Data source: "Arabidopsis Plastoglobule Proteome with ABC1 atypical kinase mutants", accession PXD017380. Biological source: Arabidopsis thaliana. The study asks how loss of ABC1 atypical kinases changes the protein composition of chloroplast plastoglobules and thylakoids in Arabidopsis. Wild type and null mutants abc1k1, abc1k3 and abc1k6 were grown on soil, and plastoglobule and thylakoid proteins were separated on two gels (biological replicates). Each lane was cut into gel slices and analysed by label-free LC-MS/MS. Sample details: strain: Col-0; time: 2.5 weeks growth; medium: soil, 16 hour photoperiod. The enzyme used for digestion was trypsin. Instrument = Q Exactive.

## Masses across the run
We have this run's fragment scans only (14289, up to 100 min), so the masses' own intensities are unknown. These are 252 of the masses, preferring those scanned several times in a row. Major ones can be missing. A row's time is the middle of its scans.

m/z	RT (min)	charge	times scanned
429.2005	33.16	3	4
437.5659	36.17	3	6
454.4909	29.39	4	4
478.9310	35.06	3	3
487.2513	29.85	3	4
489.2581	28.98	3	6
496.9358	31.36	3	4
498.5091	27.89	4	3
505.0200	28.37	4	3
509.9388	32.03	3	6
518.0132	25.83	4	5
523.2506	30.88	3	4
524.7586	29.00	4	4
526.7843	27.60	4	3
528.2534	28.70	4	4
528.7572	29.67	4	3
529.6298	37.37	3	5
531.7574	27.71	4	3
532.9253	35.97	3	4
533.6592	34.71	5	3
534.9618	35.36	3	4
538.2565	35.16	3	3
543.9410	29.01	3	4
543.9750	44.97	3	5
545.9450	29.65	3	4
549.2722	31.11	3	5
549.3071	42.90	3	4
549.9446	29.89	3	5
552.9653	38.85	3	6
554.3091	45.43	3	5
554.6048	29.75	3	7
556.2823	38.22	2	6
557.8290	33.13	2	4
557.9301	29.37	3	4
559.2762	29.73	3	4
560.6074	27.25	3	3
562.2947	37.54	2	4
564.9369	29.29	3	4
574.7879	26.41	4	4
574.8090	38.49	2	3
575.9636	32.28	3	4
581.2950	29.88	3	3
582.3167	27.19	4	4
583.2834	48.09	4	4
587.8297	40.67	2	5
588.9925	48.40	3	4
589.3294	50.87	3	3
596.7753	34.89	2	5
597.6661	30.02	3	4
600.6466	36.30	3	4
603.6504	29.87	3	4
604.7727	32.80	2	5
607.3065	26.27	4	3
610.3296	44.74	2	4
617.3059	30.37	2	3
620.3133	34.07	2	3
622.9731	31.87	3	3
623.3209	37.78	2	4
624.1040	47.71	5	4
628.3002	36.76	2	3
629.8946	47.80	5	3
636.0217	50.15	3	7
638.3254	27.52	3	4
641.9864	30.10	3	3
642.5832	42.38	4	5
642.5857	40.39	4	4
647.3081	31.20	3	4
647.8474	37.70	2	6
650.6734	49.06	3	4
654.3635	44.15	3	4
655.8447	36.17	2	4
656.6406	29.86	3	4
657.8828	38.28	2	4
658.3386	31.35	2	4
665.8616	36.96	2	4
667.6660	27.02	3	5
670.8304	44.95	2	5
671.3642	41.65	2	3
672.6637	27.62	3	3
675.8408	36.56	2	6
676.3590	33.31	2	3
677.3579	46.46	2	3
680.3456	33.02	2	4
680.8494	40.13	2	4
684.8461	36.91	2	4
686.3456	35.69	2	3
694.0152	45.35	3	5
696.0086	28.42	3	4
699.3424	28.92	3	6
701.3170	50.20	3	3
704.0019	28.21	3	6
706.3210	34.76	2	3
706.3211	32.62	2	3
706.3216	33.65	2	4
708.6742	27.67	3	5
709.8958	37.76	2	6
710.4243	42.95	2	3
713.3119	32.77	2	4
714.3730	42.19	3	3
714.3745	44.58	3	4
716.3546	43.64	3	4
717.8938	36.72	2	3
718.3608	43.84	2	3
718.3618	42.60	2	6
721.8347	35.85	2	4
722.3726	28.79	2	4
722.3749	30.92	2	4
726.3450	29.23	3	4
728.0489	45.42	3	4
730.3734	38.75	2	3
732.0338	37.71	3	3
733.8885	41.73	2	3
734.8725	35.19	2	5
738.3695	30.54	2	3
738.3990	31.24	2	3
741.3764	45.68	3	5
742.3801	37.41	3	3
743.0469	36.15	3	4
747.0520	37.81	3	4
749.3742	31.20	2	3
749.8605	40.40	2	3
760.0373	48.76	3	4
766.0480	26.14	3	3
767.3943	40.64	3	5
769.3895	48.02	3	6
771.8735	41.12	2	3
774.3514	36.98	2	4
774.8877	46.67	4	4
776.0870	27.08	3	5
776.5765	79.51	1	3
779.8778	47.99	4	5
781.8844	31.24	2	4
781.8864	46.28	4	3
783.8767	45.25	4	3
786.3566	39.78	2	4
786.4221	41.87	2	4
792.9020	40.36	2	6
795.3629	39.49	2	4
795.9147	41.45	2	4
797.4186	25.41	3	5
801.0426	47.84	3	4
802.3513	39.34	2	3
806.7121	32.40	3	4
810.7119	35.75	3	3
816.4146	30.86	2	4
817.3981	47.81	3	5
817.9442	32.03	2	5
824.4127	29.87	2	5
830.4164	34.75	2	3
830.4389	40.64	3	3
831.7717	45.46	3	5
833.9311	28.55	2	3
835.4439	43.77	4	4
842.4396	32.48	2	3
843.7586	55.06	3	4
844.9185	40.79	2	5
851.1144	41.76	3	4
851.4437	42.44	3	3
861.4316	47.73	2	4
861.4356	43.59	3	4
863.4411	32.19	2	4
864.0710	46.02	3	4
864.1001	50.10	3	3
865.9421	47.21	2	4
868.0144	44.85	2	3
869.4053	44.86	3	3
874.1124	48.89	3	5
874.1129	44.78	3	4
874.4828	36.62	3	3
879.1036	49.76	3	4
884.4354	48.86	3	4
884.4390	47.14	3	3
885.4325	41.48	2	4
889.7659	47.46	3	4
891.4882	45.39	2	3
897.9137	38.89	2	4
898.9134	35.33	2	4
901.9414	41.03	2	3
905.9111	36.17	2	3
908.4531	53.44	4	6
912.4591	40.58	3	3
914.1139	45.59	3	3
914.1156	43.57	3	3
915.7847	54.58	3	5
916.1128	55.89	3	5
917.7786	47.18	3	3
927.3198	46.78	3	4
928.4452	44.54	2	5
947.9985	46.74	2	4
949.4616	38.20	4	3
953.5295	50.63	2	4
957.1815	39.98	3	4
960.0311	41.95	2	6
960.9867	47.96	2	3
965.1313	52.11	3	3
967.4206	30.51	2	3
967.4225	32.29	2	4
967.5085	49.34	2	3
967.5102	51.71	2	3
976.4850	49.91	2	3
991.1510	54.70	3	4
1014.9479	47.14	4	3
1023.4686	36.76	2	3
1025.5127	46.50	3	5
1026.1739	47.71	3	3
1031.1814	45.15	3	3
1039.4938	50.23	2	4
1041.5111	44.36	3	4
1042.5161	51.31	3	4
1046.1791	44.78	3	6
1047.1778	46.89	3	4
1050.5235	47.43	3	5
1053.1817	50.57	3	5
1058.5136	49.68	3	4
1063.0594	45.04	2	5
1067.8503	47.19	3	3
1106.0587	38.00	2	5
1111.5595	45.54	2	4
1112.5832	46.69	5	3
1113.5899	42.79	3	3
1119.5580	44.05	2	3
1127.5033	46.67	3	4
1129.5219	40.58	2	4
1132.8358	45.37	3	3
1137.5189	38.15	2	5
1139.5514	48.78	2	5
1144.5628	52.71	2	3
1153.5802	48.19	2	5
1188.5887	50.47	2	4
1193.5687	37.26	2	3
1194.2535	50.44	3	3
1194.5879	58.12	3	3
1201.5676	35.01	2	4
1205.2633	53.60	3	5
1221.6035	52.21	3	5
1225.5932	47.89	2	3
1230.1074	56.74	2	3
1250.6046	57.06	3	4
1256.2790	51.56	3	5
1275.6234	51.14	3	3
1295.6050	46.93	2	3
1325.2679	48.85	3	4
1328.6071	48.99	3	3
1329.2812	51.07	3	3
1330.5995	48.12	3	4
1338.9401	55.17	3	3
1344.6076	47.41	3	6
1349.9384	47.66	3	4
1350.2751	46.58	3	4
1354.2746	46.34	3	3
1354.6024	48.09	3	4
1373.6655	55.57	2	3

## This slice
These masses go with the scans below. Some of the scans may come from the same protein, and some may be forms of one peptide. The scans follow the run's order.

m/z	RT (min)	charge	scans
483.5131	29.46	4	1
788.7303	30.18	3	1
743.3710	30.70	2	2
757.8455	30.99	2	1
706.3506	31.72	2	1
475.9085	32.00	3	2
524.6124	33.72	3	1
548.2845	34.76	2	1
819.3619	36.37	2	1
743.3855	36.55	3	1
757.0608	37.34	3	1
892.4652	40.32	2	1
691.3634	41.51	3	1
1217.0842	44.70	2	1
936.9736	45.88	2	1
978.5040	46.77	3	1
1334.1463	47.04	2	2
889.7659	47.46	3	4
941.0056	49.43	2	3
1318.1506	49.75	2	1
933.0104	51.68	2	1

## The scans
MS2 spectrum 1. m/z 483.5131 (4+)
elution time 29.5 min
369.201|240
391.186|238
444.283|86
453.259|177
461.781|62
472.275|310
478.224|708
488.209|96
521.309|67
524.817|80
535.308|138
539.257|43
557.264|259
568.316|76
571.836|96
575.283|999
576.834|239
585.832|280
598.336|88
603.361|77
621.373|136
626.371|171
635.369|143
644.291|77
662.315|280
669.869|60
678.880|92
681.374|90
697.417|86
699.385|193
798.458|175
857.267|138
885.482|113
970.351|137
Likeliest peptide: KTELPKPQFTVSPSTDR
Confidence: very strong
Source protein: Gamma carbonic anhydrase-like 1, mitochondrial (GAMMACAL1, Q9FMV1)
What each peak is:
m/z 391.19: y3
m/z 478.22: y4
m/z 575.28: y5
m/z 662.32: y6
m/z 472.28: b4
m/z 697.42: b6
m/z 535.31: b9(2+)
m/z 585.83: b10(2+)
m/z 635.37: b11(2+)
m/z 678.88: b12(2+)
m/z 557.26: y5-H2O
m/z 644.29: y6-H2O
m/z 453.26: b8-NH3(2+)
m/z 576.83: b10-H2O(2+)
m/z 669.87: b12-H2O(2+)
m/z 444.28: a4
m/z 598.34: int(PKPQF)
m/z 699.39: int(PKPQFT)

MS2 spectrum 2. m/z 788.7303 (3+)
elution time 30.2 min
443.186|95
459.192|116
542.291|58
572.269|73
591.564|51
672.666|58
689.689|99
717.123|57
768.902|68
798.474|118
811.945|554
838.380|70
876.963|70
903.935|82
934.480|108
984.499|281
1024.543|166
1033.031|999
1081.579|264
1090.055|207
Likeliest peptide: GQNPTDEPQTSKGPEPDNVLLK
Confidence: strong
Source protein: Uncharacterized protein At2g46100 (O82358)
What each peak is:
m/z 798.47: y7
m/z 1081.58: y10
m/z 811.95: y15(2+)
m/z 984.50: y18(2+)
m/z 1033.03: y19(2+)
m/z 1090.06: y20(2+)
m/z 542.29: int(PQTSK)

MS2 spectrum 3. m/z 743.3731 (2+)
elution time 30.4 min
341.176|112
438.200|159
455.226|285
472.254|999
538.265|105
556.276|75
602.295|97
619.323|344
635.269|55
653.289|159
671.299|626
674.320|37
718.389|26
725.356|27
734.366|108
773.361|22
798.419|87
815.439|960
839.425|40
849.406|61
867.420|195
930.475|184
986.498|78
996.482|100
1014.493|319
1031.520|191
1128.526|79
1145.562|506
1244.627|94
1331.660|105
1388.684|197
Likeliest peptide: PGSVNTDPVFPNNK
Confidence: very strong
Source protein: Photosystem I chlorophyll a/b-binding protein 2, chloroplastic (LHCA2, Q9SYW8)
What each peak is:
m/z 472.25: y4
m/z 619.32: y5
m/z 718.39: y6
m/z 815.44: y7
m/z 930.48: y8
m/z 1031.52: y9
m/z 1145.56: y10
m/z 1244.63: y11
m/z 1331.66: y12
m/z 1388.68: y13
m/z 341.18: b4
m/z 455.23: b5
m/z 556.28: b6
m/z 671.30: b7
m/z 867.42: b9
m/z 1014.49: b10
m/z 602.30: y5-NH3
m/z 798.42: y7-NH3
m/z 1128.53: y10-NH3
m/z 438.20: b5-NH3
m/z 538.27: b6-H2O
m/z 653.29: b7-H2O
m/z 849.41: b9-H2O
m/z 996.48: b10-H2O
m/z 839.43: a9
m/z 986.50: a10
m/z 734.37: parent-H2O(2+)

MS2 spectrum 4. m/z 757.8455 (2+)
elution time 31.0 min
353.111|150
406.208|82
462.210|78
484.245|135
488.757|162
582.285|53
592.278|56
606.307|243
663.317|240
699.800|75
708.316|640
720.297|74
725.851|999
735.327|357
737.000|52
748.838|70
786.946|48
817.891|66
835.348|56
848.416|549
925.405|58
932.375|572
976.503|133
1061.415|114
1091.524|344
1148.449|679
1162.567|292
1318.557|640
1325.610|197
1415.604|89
Likeliest peptide: (ac)-M(ox)YADKLEAESGSR
Confidence: very strong
Source protein: hypothetical protein (AXX17_At3g07080, A0A384KNS6)
What each peak is:
m/z 406.21: y4
m/z 735.33: y7
m/z 848.42: y8
m/z 976.50: y9
m/z 488.76: y9(2+)
m/z 1091.52: y10
m/z 1162.57: y11
m/z 1325.61: y12
m/z 663.32: y12(2+)
m/z 353.11: b2
m/z 748.84: parent-H2O(2+)

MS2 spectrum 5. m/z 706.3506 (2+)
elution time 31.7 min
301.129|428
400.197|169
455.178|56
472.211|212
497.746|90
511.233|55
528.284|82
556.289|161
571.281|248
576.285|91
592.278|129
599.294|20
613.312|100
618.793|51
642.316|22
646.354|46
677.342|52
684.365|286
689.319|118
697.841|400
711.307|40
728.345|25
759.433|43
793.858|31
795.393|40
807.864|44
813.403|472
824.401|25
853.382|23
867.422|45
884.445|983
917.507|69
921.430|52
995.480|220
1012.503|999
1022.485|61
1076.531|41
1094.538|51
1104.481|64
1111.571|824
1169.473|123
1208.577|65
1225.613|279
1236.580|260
Likeliest peptide: WNVQAEIVHC(cam)R
Confidence: very strong
Source protein: Photosystem I chlorophyll a/b-binding protein 2, chloroplastic (LHCA2, Q9SYW8)
What each peak is:
m/z 472.21: y3
m/z 571.28: y4
m/z 684.37: y5
m/z 813.40: y6
m/z 884.45: y7
m/z 1012.50: y8
m/z 1111.57: y9
m/z 556.29: y9(2+)
m/z 1225.61: y10
m/z 613.31: y10(2+)
m/z 301.13: b2
m/z 400.20: b3
m/z 599.29: b5
m/z 728.35: b6
m/z 455.18: y3-NH3
m/z 795.39: y6-H2O
m/z 867.42: y7-NH3
m/z 995.48: y8-NH3
m/z 497.75: y8-H2O(2+)
m/z 1094.54: y9-NH3
m/z 1208.58: y10-NH3
m/z 511.23: b4-NH3
m/z 711.31: b6-NH3
m/z 824.40: b7-NH3
m/z 697.84: parent-NH3(2+)

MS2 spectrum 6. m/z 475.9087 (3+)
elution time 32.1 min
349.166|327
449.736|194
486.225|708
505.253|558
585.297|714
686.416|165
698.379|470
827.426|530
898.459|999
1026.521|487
Compared with scan 5, this peptide measures about 14.02 Da heavier. Moved by the same mass: that scan's y3 to 486.23, y4 to 585.30, y5 to 698.38, y6 to 827.43, y7 to 898.46.
Likeliest peptide: WNVQAEIVHC(cam)R(me)
Confidence: strong
Source protein: Photosystem I chlorophyll a/b-binding protein 2, chloroplastic (LHCA2, Q9SYW8)
What each peak is:
m/z 349.17: y2
m/z 486.23: y3
m/z 585.30: y4
m/z 698.38: y5
m/z 827.43: y6
m/z 898.46: y7
m/z 449.74: y7(2+)
m/z 1026.52: y8
m/z 505.25: y8-NH3(2+)

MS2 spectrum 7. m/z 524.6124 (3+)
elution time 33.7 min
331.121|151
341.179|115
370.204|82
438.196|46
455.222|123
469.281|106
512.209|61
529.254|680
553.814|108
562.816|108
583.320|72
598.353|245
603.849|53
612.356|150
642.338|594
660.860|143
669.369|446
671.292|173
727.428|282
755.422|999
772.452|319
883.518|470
Likeliest peptide: RWADIIKPGSVNTD
Confidence: very strong
Source protein: Photosystem I chlorophyll a/b-binding protein 2, chloroplastic (LHCA2, Q9SYW8)
What each peak is:
m/z 529.25: b4
m/z 642.34: b5
m/z 755.42: b6
m/z 883.52: b7
m/z 562.82: b10(2+)
m/z 612.36: b11(2+)
m/z 669.37: b12(2+)
m/z 553.81: b10-H2O(2+)
m/z 660.86: b12-NH3(2+)
m/z 727.43: a6

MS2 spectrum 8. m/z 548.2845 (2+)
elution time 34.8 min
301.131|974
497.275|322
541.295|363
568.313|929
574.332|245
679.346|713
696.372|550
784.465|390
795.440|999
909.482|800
Against scan 5, this peptide measures about 316.13 Da lighter. Shared peaks include that scan's b2. Shifted by that mass: that scan's y6 to 497.28 (y4 here), y7 to 568.31 (y5 here), y8 to 696.37 (y6 here), y9 to 795.44 (y7 here), y10 to 909.48 (y8 here).
Likeliest peptide: WNVQAEIVH
Confidence: very strong
Source protein: Photosystem I chlorophyll a/b-binding protein 2, chloroplastic (LHCA2, Q9SYW8)
What each peak is:
m/z 497.28: y4
m/z 568.31: y5
m/z 696.37: y6
m/z 795.44: y7
m/z 909.48: y8
m/z 301.13: b2
m/z 679.35: y6-NH3

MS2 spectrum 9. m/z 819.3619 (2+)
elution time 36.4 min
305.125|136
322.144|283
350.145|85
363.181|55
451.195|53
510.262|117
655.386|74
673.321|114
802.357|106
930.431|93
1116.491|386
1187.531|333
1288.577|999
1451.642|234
Likeliest peptide: WYTAGEQEYFTDK
Confidence: very strong
Source protein: Photosystem I chlorophyll a/b-binding protein 2, chloroplastic (LHCA2, Q9SYW8)
What each peak is:
m/z 363.18: y3
m/z 510.26: y4
m/z 673.32: y5
m/z 802.36: y6
m/z 930.43: y7
m/z 1116.49: y9
m/z 1187.53: y10
m/z 1288.58: y11
m/z 1451.64: y12
m/z 350.15: b2
m/z 451.20: b3

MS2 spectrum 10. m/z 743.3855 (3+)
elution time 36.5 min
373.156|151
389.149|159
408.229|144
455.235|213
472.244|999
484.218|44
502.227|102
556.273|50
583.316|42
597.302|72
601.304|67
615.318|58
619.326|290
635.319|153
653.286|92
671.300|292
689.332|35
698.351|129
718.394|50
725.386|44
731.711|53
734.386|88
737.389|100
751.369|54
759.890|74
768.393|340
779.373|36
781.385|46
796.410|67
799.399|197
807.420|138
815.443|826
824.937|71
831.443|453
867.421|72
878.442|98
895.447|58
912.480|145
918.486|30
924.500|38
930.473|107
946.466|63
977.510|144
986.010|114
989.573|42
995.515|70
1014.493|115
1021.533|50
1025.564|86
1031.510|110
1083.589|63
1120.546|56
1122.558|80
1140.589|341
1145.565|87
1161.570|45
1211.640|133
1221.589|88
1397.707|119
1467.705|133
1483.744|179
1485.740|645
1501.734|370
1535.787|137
Likeliest peptide: no confident match

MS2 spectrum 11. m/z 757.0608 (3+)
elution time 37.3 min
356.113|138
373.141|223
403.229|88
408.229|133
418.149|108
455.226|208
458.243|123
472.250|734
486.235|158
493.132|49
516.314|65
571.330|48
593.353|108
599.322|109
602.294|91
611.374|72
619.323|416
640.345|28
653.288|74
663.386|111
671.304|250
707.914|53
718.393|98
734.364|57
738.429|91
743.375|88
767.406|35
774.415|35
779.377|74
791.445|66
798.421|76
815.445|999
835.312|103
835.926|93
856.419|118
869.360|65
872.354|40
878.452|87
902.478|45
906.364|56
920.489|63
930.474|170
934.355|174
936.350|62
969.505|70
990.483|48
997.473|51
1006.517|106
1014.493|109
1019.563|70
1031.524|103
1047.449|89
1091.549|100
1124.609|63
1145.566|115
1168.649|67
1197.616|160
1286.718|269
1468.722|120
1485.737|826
Against scan 3, this peptide measures about 783.43 Da heavier. Recurring here: scan 3's y4, y5, y6, y7, y8, y9 and y10. Moved by the same mass: that scan's b4 to 1124.61 (b10 here).
Likeliest peptide: WADIIK(cam)PGSVNTDPVFPNNK
Confidence: strong
Source protein: Photosystem I chlorophyll a/b-binding protein 2, chloroplastic (LHCA2, Q9SYW8)
What each peak is:
m/z 472.25: y4
m/z 619.32: y5
m/z 718.39: y6
m/z 815.45: y7
m/z 408.23: y7(2+)
m/z 930.47: y8
m/z 1031.52: y9
m/z 1145.57: y10
m/z 1485.74: y14
m/z 743.38: y14(2+)
m/z 835.93: y15(2+)
m/z 1006.52: y18(2+)
m/z 486.24: b4
m/z 599.32: b5
m/z 1124.61: b10
m/z 455.23: y4-NH3
m/z 602.29: y5-NH3
m/z 798.42: y7-NH3
m/z 1014.49: y9-NH3
m/z 1468.72: y14-NH3
m/z 734.36: y14-H2O(2+)
m/z 767.41: b6-NH3
m/z 920.49: b8-H2O
m/z 458.24: a4
m/z 571.33: a5

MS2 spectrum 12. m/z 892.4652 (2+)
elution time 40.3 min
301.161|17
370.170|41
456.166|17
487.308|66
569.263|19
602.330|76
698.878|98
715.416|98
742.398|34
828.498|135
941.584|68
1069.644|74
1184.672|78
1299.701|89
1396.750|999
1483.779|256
Likeliest peptide: GATASPDDQLLIDQLAR
Confidence: very strong
Source protein: a variant or close relative of Probable plastid-lipid-associated protein 4, chloroplastic (PAP4, Q9LU85)
What each peak is:
m/z 487.31: y4
m/z 602.33: y5
m/z 715.42: y6
m/z 828.50: y7
m/z 941.58: y8
m/z 1069.64: y9
m/z 1184.67: y10
m/z 1299.70: y11
m/z 1396.75: y12
m/z 698.88: y12(2+)
m/z 1483.78: y13
m/z 742.40: y13(2+)
m/z 370.17: b5-H2O
m/z 569.26: int(PDDQL)

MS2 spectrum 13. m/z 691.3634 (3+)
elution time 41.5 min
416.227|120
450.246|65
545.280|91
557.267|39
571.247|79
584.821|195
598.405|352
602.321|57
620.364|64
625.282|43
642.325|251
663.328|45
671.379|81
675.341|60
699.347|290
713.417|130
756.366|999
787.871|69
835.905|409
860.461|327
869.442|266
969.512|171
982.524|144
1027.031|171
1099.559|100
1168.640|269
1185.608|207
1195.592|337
Likeliest peptide: AKIDPSTFLETLGGPESPGR
Confidence: strong
Source protein: hypothetical protein (AT9943_LOCUS1560, A0A7G2DXL7)
What each peak is:
m/z 416.23: y4
m/z 545.28: y5
m/z 642.33: y6
m/z 699.35: y7
m/z 756.37: y8
m/z 869.44: y9
m/z 1099.56: y11
m/z 860.46: b8
m/z 602.32: b11(2+)
m/z 1195.59: y12-NH3
m/z 1185.61: b11-H2O
m/z 675.34: int(PSTFLE)

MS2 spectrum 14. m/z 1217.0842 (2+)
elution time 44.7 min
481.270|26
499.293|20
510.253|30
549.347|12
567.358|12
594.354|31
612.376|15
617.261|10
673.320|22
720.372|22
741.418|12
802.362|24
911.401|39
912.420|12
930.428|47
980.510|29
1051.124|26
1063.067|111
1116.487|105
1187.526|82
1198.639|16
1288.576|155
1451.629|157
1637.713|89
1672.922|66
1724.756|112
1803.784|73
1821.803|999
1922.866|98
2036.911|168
Compared with scan 9, the neutral mass is about 795.44 Da heavier. The peaks in common include scan 9's y4, y5, y6, y7, y9, y10, y11 and y12.
Likeliest peptide: IGILNTPSWYTAGEQEYFTDK
Confidence: very strong
Source protein: Photosystem I chlorophyll a/b-binding protein 2, chloroplastic (LHCA2, Q9SYW8)
What each peak is:
m/z 510.25: y4
m/z 673.32: y5
m/z 802.36: y6
m/z 930.43: y7
m/z 1116.49: y9
m/z 1187.53: y10
m/z 1288.58: y11
m/z 1451.63: y12
m/z 1637.71: y13
m/z 1724.76: y14
m/z 1821.80: y15
m/z 911.40: y15(2+)
m/z 1922.87: y16
m/z 2036.91: y17
m/z 612.38: b6
m/z 912.42: y7-H2O
m/z 1803.78: y15-H2O
m/z 594.35: b6-H2O

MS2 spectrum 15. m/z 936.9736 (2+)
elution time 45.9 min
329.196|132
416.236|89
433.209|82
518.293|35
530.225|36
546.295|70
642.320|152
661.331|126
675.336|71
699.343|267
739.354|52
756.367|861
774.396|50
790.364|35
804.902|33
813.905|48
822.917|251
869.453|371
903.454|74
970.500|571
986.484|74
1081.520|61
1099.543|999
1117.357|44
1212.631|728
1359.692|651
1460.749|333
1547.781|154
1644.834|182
Compared with scan 13, this peptide measures about 199.14 Da lighter. Recurring here: scan 13's y6, y7, y8, y9 and y11. Shifted by that mass: scan 13's b8 to 661.33 (b6 here).
Likeliest peptide: IDPSTFLETLGGPESPGR
Confidence: very strong
Source protein: hypothetical protein (AT9943_LOCUS1560, A0A7G2DXL7)
What each peak is:
m/z 329.20: y3
m/z 642.32: y6
m/z 699.34: y7
m/z 756.37: y8
m/z 869.45: y9
m/z 970.50: y10
m/z 1099.54: y11
m/z 1212.63: y12
m/z 1359.69: y13
m/z 1460.75: y14
m/z 1547.78: y15
m/z 1644.83: y16
m/z 822.92: y16(2+)
m/z 661.33: b6
m/z 774.40: b7
m/z 903.45: b8
m/z 1081.52: y11-H2O
m/z 813.91: y16-H2O(2+)
m/z 986.48: b9-H2O
m/z 433.21: int(PSTF)
m/z 546.30: int(PSTFL)
m/z 675.34: int(PSTFLE)

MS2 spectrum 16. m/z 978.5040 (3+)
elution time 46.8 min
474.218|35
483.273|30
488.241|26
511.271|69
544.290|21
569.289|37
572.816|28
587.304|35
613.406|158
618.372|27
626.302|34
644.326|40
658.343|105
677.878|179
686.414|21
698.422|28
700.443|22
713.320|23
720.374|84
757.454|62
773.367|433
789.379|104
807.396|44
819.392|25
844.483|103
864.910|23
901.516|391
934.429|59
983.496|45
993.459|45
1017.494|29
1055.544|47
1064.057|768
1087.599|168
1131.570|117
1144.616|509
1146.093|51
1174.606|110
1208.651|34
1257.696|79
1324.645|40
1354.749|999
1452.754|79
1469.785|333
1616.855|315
Likeliest peptide: LTGTDVGYPGGLWFDPLGWGSGSPAK(cam)LK
Confidence: moderate
Alternatives: LTGTDVGYPGGLWFDPLGWGSGSPAKLK(cam) - very weak
Source protein: Photosystem I chlorophyll a/b-binding protein 2, chloroplastic (LHCA2, Q9SYW8), if the peptide is right
What each peak is for the first candidate:
m/z 613.41: y5
m/z 700.44: y6
m/z 757.45: y7
m/z 844.48: y8
m/z 901.52: y9
m/z 1087.60: y10
m/z 544.29: y10(2+)
m/z 1144.62: y11
m/z 572.82: y11(2+)
m/z 1257.70: y12
m/z 1354.75: y13
m/z 677.88: y13(2+)
m/z 1469.79: y14
m/z 1616.86: y15
m/z 1064.06: y20(2+)
m/z 488.24: b5
m/z 587.30: b6
m/z 644.33: b7
m/z 807.40: b8
m/z 1131.57: b12
m/z 1452.75: y14-NH3
m/z 1055.54: y20-NH3(2+)
m/z 569.29: b6-H2O
m/z 789.38: b8-H2O
m/z 511.27: int(PGGLW)

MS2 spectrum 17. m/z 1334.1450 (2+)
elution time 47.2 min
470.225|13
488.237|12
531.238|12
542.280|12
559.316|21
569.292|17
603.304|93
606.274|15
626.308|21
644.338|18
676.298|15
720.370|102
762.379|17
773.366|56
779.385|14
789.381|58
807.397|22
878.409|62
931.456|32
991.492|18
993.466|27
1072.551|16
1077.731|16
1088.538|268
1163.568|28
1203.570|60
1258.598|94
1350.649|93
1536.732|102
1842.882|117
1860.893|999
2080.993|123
Likeliest peptide: LTGTDVGYPGGLWFDPLGW(diox)GSGSPAK
Confidence: weak
Source protein: Photosystem I chlorophyll a/b-binding protein 2, chloroplastic (LHCA2, Q9SYW8), if the peptide is right
What each peak is:
m/z 603.30: y7
m/z 878.41: y9
m/z 991.49: y10
m/z 1088.54: y11
m/z 1203.57: y12
m/z 1350.65: y13
m/z 1536.73: y14
m/z 1860.89: y18
m/z 2080.99: y20
m/z 488.24: b5
m/z 644.34: b7
m/z 807.40: b8
m/z 1842.88: y18-H2O
m/z 470.23: b5-H2O
m/z 569.29: b6-H2O
m/z 626.31: b7-H2O
m/z 789.38: b8-H2O

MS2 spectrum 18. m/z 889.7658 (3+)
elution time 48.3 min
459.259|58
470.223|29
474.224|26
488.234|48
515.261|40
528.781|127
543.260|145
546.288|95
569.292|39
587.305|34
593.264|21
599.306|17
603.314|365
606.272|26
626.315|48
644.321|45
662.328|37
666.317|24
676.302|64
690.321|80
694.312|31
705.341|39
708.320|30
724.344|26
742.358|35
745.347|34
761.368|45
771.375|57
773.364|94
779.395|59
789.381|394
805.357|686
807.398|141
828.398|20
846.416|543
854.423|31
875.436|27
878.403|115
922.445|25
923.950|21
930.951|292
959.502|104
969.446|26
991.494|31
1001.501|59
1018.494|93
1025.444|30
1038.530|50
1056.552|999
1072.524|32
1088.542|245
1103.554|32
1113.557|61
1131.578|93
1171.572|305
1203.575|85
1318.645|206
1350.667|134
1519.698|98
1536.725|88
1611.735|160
Likeliest peptide: LTGTDVGYPGGLW(diox)FDPLGWGSGSPAK
Confidence: strong
Source protein: Photosystem I chlorophyll a/b-binding protein 2, chloroplastic (LHCA2, Q9SYW8)
What each peak is:
m/z 459.26: y5
m/z 546.29: y6
m/z 603.31: y7
m/z 789.38: y8
m/z 846.42: y9
m/z 959.50: y10
m/z 1056.55: y11
m/z 528.78: y11(2+)
m/z 1171.57: y12
m/z 1318.65: y13
m/z 1536.73: y14
m/z 930.95: y18(2+)
m/z 488.23: b5
m/z 587.31: b6
m/z 644.32: b7
m/z 807.40: b8
m/z 1018.49: b11
m/z 1131.58: b12
m/z 1611.74: b15
m/z 771.38: y8-H2O
m/z 828.40: y9-H2O
m/z 1038.53: y11-H2O
m/z 1519.70: y14-NH3
m/z 922.45: y18-NH3(2+)
m/z 470.22: b5-H2O
m/z 569.29: b6-H2O
m/z 626.32: b7-H2O
m/z 1113.56: b12-H2O
m/z 779.40: a8
m/z 543.26: int(PGGLW(diox))

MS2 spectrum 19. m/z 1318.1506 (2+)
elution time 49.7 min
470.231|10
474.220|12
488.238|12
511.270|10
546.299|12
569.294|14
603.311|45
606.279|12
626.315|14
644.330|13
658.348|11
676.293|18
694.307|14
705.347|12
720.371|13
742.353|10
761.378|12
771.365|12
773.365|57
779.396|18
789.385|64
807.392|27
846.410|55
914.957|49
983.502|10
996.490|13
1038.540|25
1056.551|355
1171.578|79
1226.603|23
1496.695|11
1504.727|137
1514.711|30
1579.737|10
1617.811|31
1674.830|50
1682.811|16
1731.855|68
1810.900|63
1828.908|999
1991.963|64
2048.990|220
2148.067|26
Relative to scan 18, the neutral mass is about 31.99 Da lighter. Shared peaks include that scan's b5, b7, b8, y7, y8, y9, y11 and y12. Moved by the same mass, divided by the ion's charge: that scan's b15 to 1579.74, y14 to 1504.73, y18(2+) to 914.96.
Likeliest peptide: LTGTDVGYPGGLWFDPLGWGSGSPAK
Confidence: very strong
Source protein: Photosystem I chlorophyll a/b-binding protein 2, chloroplastic (LHCA2, Q9SYW8)
What each peak is:
m/z 603.31: y7
m/z 789.39: y8
m/z 846.41: y9
m/z 1056.55: y11
m/z 1171.58: y12
m/z 1504.73: y14
m/z 1617.81: y15
m/z 1674.83: y16
m/z 1731.86: y17
m/z 1828.91: y18
m/z 914.96: y18(2+)
m/z 1991.96: y19
m/z 996.49: y19(2+)
m/z 2048.99: y20
m/z 2148.07: y21
m/z 488.24: b5
m/z 644.33: b7
m/z 807.39: b8
m/z 1579.74: b15
m/z 1038.54: y11-H2O
m/z 1810.90: y18-H2O
m/z 470.23: b5-H2O
m/z 569.29: b6-H2O
m/z 626.32: b7-H2O
m/z 779.40: a8
m/z 511.27: int(PGGLW)

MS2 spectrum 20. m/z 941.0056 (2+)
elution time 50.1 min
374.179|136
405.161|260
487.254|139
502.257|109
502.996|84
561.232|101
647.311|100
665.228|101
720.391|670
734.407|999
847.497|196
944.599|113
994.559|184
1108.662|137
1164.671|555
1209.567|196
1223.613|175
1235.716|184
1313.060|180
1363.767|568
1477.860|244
Likeliest peptide: WAM(ox)LGAAGIFIPEFLTK
Confidence: strong
Source protein: Photosystem I chlorophyll a/b-binding protein 2, chloroplastic (LHCA2, Q9SYW8)
What each peak is:
m/z 734.41: y6
m/z 847.50: y7
m/z 994.56: y8
m/z 1164.67: y10
m/z 1235.72: y11
m/z 1363.77: y13
m/z 405.16: b3
m/z 487.25: int(FIPE)

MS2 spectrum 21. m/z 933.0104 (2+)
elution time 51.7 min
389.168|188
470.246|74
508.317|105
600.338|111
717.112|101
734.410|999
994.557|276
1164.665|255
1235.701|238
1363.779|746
Compared with scan 20, the neutral mass is about 15.99 Da lighter. Recurring here: scan 20's y6, y8, y10, y11 and y13. Shifted by that mass: scan 20's b3 to 389.17.
Likeliest peptide: WAMLGAAGIFIPEFLTK
Confidence: strong
Source protein: Photosystem I chlorophyll a/b-binding protein 2, chloroplastic (LHCA2, Q9SYW8)
What each peak is:
m/z 508.32: y4
m/z 734.41: y6
m/z 994.56: y8
m/z 1164.67: y10
m/z 1235.70: y11
m/z 1363.78: y13
m/z 389.17: b3

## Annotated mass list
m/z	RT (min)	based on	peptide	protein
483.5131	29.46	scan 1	KTELPKPQFTVSPSTDR	GAMMACAL1
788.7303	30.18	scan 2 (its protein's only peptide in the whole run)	GQNPTDEPQTSKGPEPDNVLLK	Uncharacterized protein At2g46100 (O82358) (rests on one peptide)
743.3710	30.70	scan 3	PGSVNTDPVFPNNK	LHCA2
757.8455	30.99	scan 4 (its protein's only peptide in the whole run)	(ac)-M(ox)YADKLEAESGSR	hypothetical protein (A0A384KNS6) (rests on one peptide)
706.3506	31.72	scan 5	WNVQAEIVHC(cam)R	LHCA2
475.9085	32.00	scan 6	WNVQAEIVHC(cam)R(me)	LHCA2
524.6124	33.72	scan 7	RWADIIKPGSVNTD	LHCA2
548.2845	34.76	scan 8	WNVQAEIVH	LHCA2
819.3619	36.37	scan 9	WYTAGEQEYFTDK	LHCA2
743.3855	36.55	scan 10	unknown	-
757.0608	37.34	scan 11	WADIIK(cam)PGSVNTDPVFPNNK	LHCA2
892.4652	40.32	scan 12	GATASPDDQLLIDQLAR	a variant or close relative of PAP4
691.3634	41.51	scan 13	AKIDPSTFLETLGGPESPGR	hypothetical protein (A0A7G2DXL7)
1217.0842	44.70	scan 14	IGILNTPSWYTAGEQEYFTDK	LHCA2
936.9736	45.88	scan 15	IDPSTFLETLGGPESPGR	hypothetical protein (A0A7G2DXL7)
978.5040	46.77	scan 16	LTGTDVGYPGGLWFDPLGWGSGSPAK(cam)LK (uncertain)	LHCA2, if the peptide is right
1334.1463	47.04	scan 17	LTGTDVGYPGGLWFDPLGW(diox)GSGSPAK (only a guess)	LHCA2, if the peptide is right
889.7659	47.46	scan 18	LTGTDVGYPGGLW(diox)FDPLGWGSGSPAK	LHCA2
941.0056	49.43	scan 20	WAM(ox)LGAAGIFIPEFLTK	LHCA2
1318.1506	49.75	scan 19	LTGTDVGYPGGLWFDPLGWGSGSPAK	LHCA2
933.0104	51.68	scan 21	WAMLGAAGIFIPEFLTK	LHCA2

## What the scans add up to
- Scans 3, 5, 6, 7, 8, 9, 11, 14, 18, 19, 20 and 21: 9 peptides of Photosystem I chlorophyll a/b-binding protein 2, chloroplastic (LHCA2, Q9SYW8). These scans cover residues 89-137 and 155-201 of its 257 residues. Scans 16 and 17 may belong here too.
- Scans 13 and 15: 2 peptides of hypothetical protein (AT9943_LOCUS1560, A0A7G2DXL7). These scans cover residues 81-100 of its 423 residues.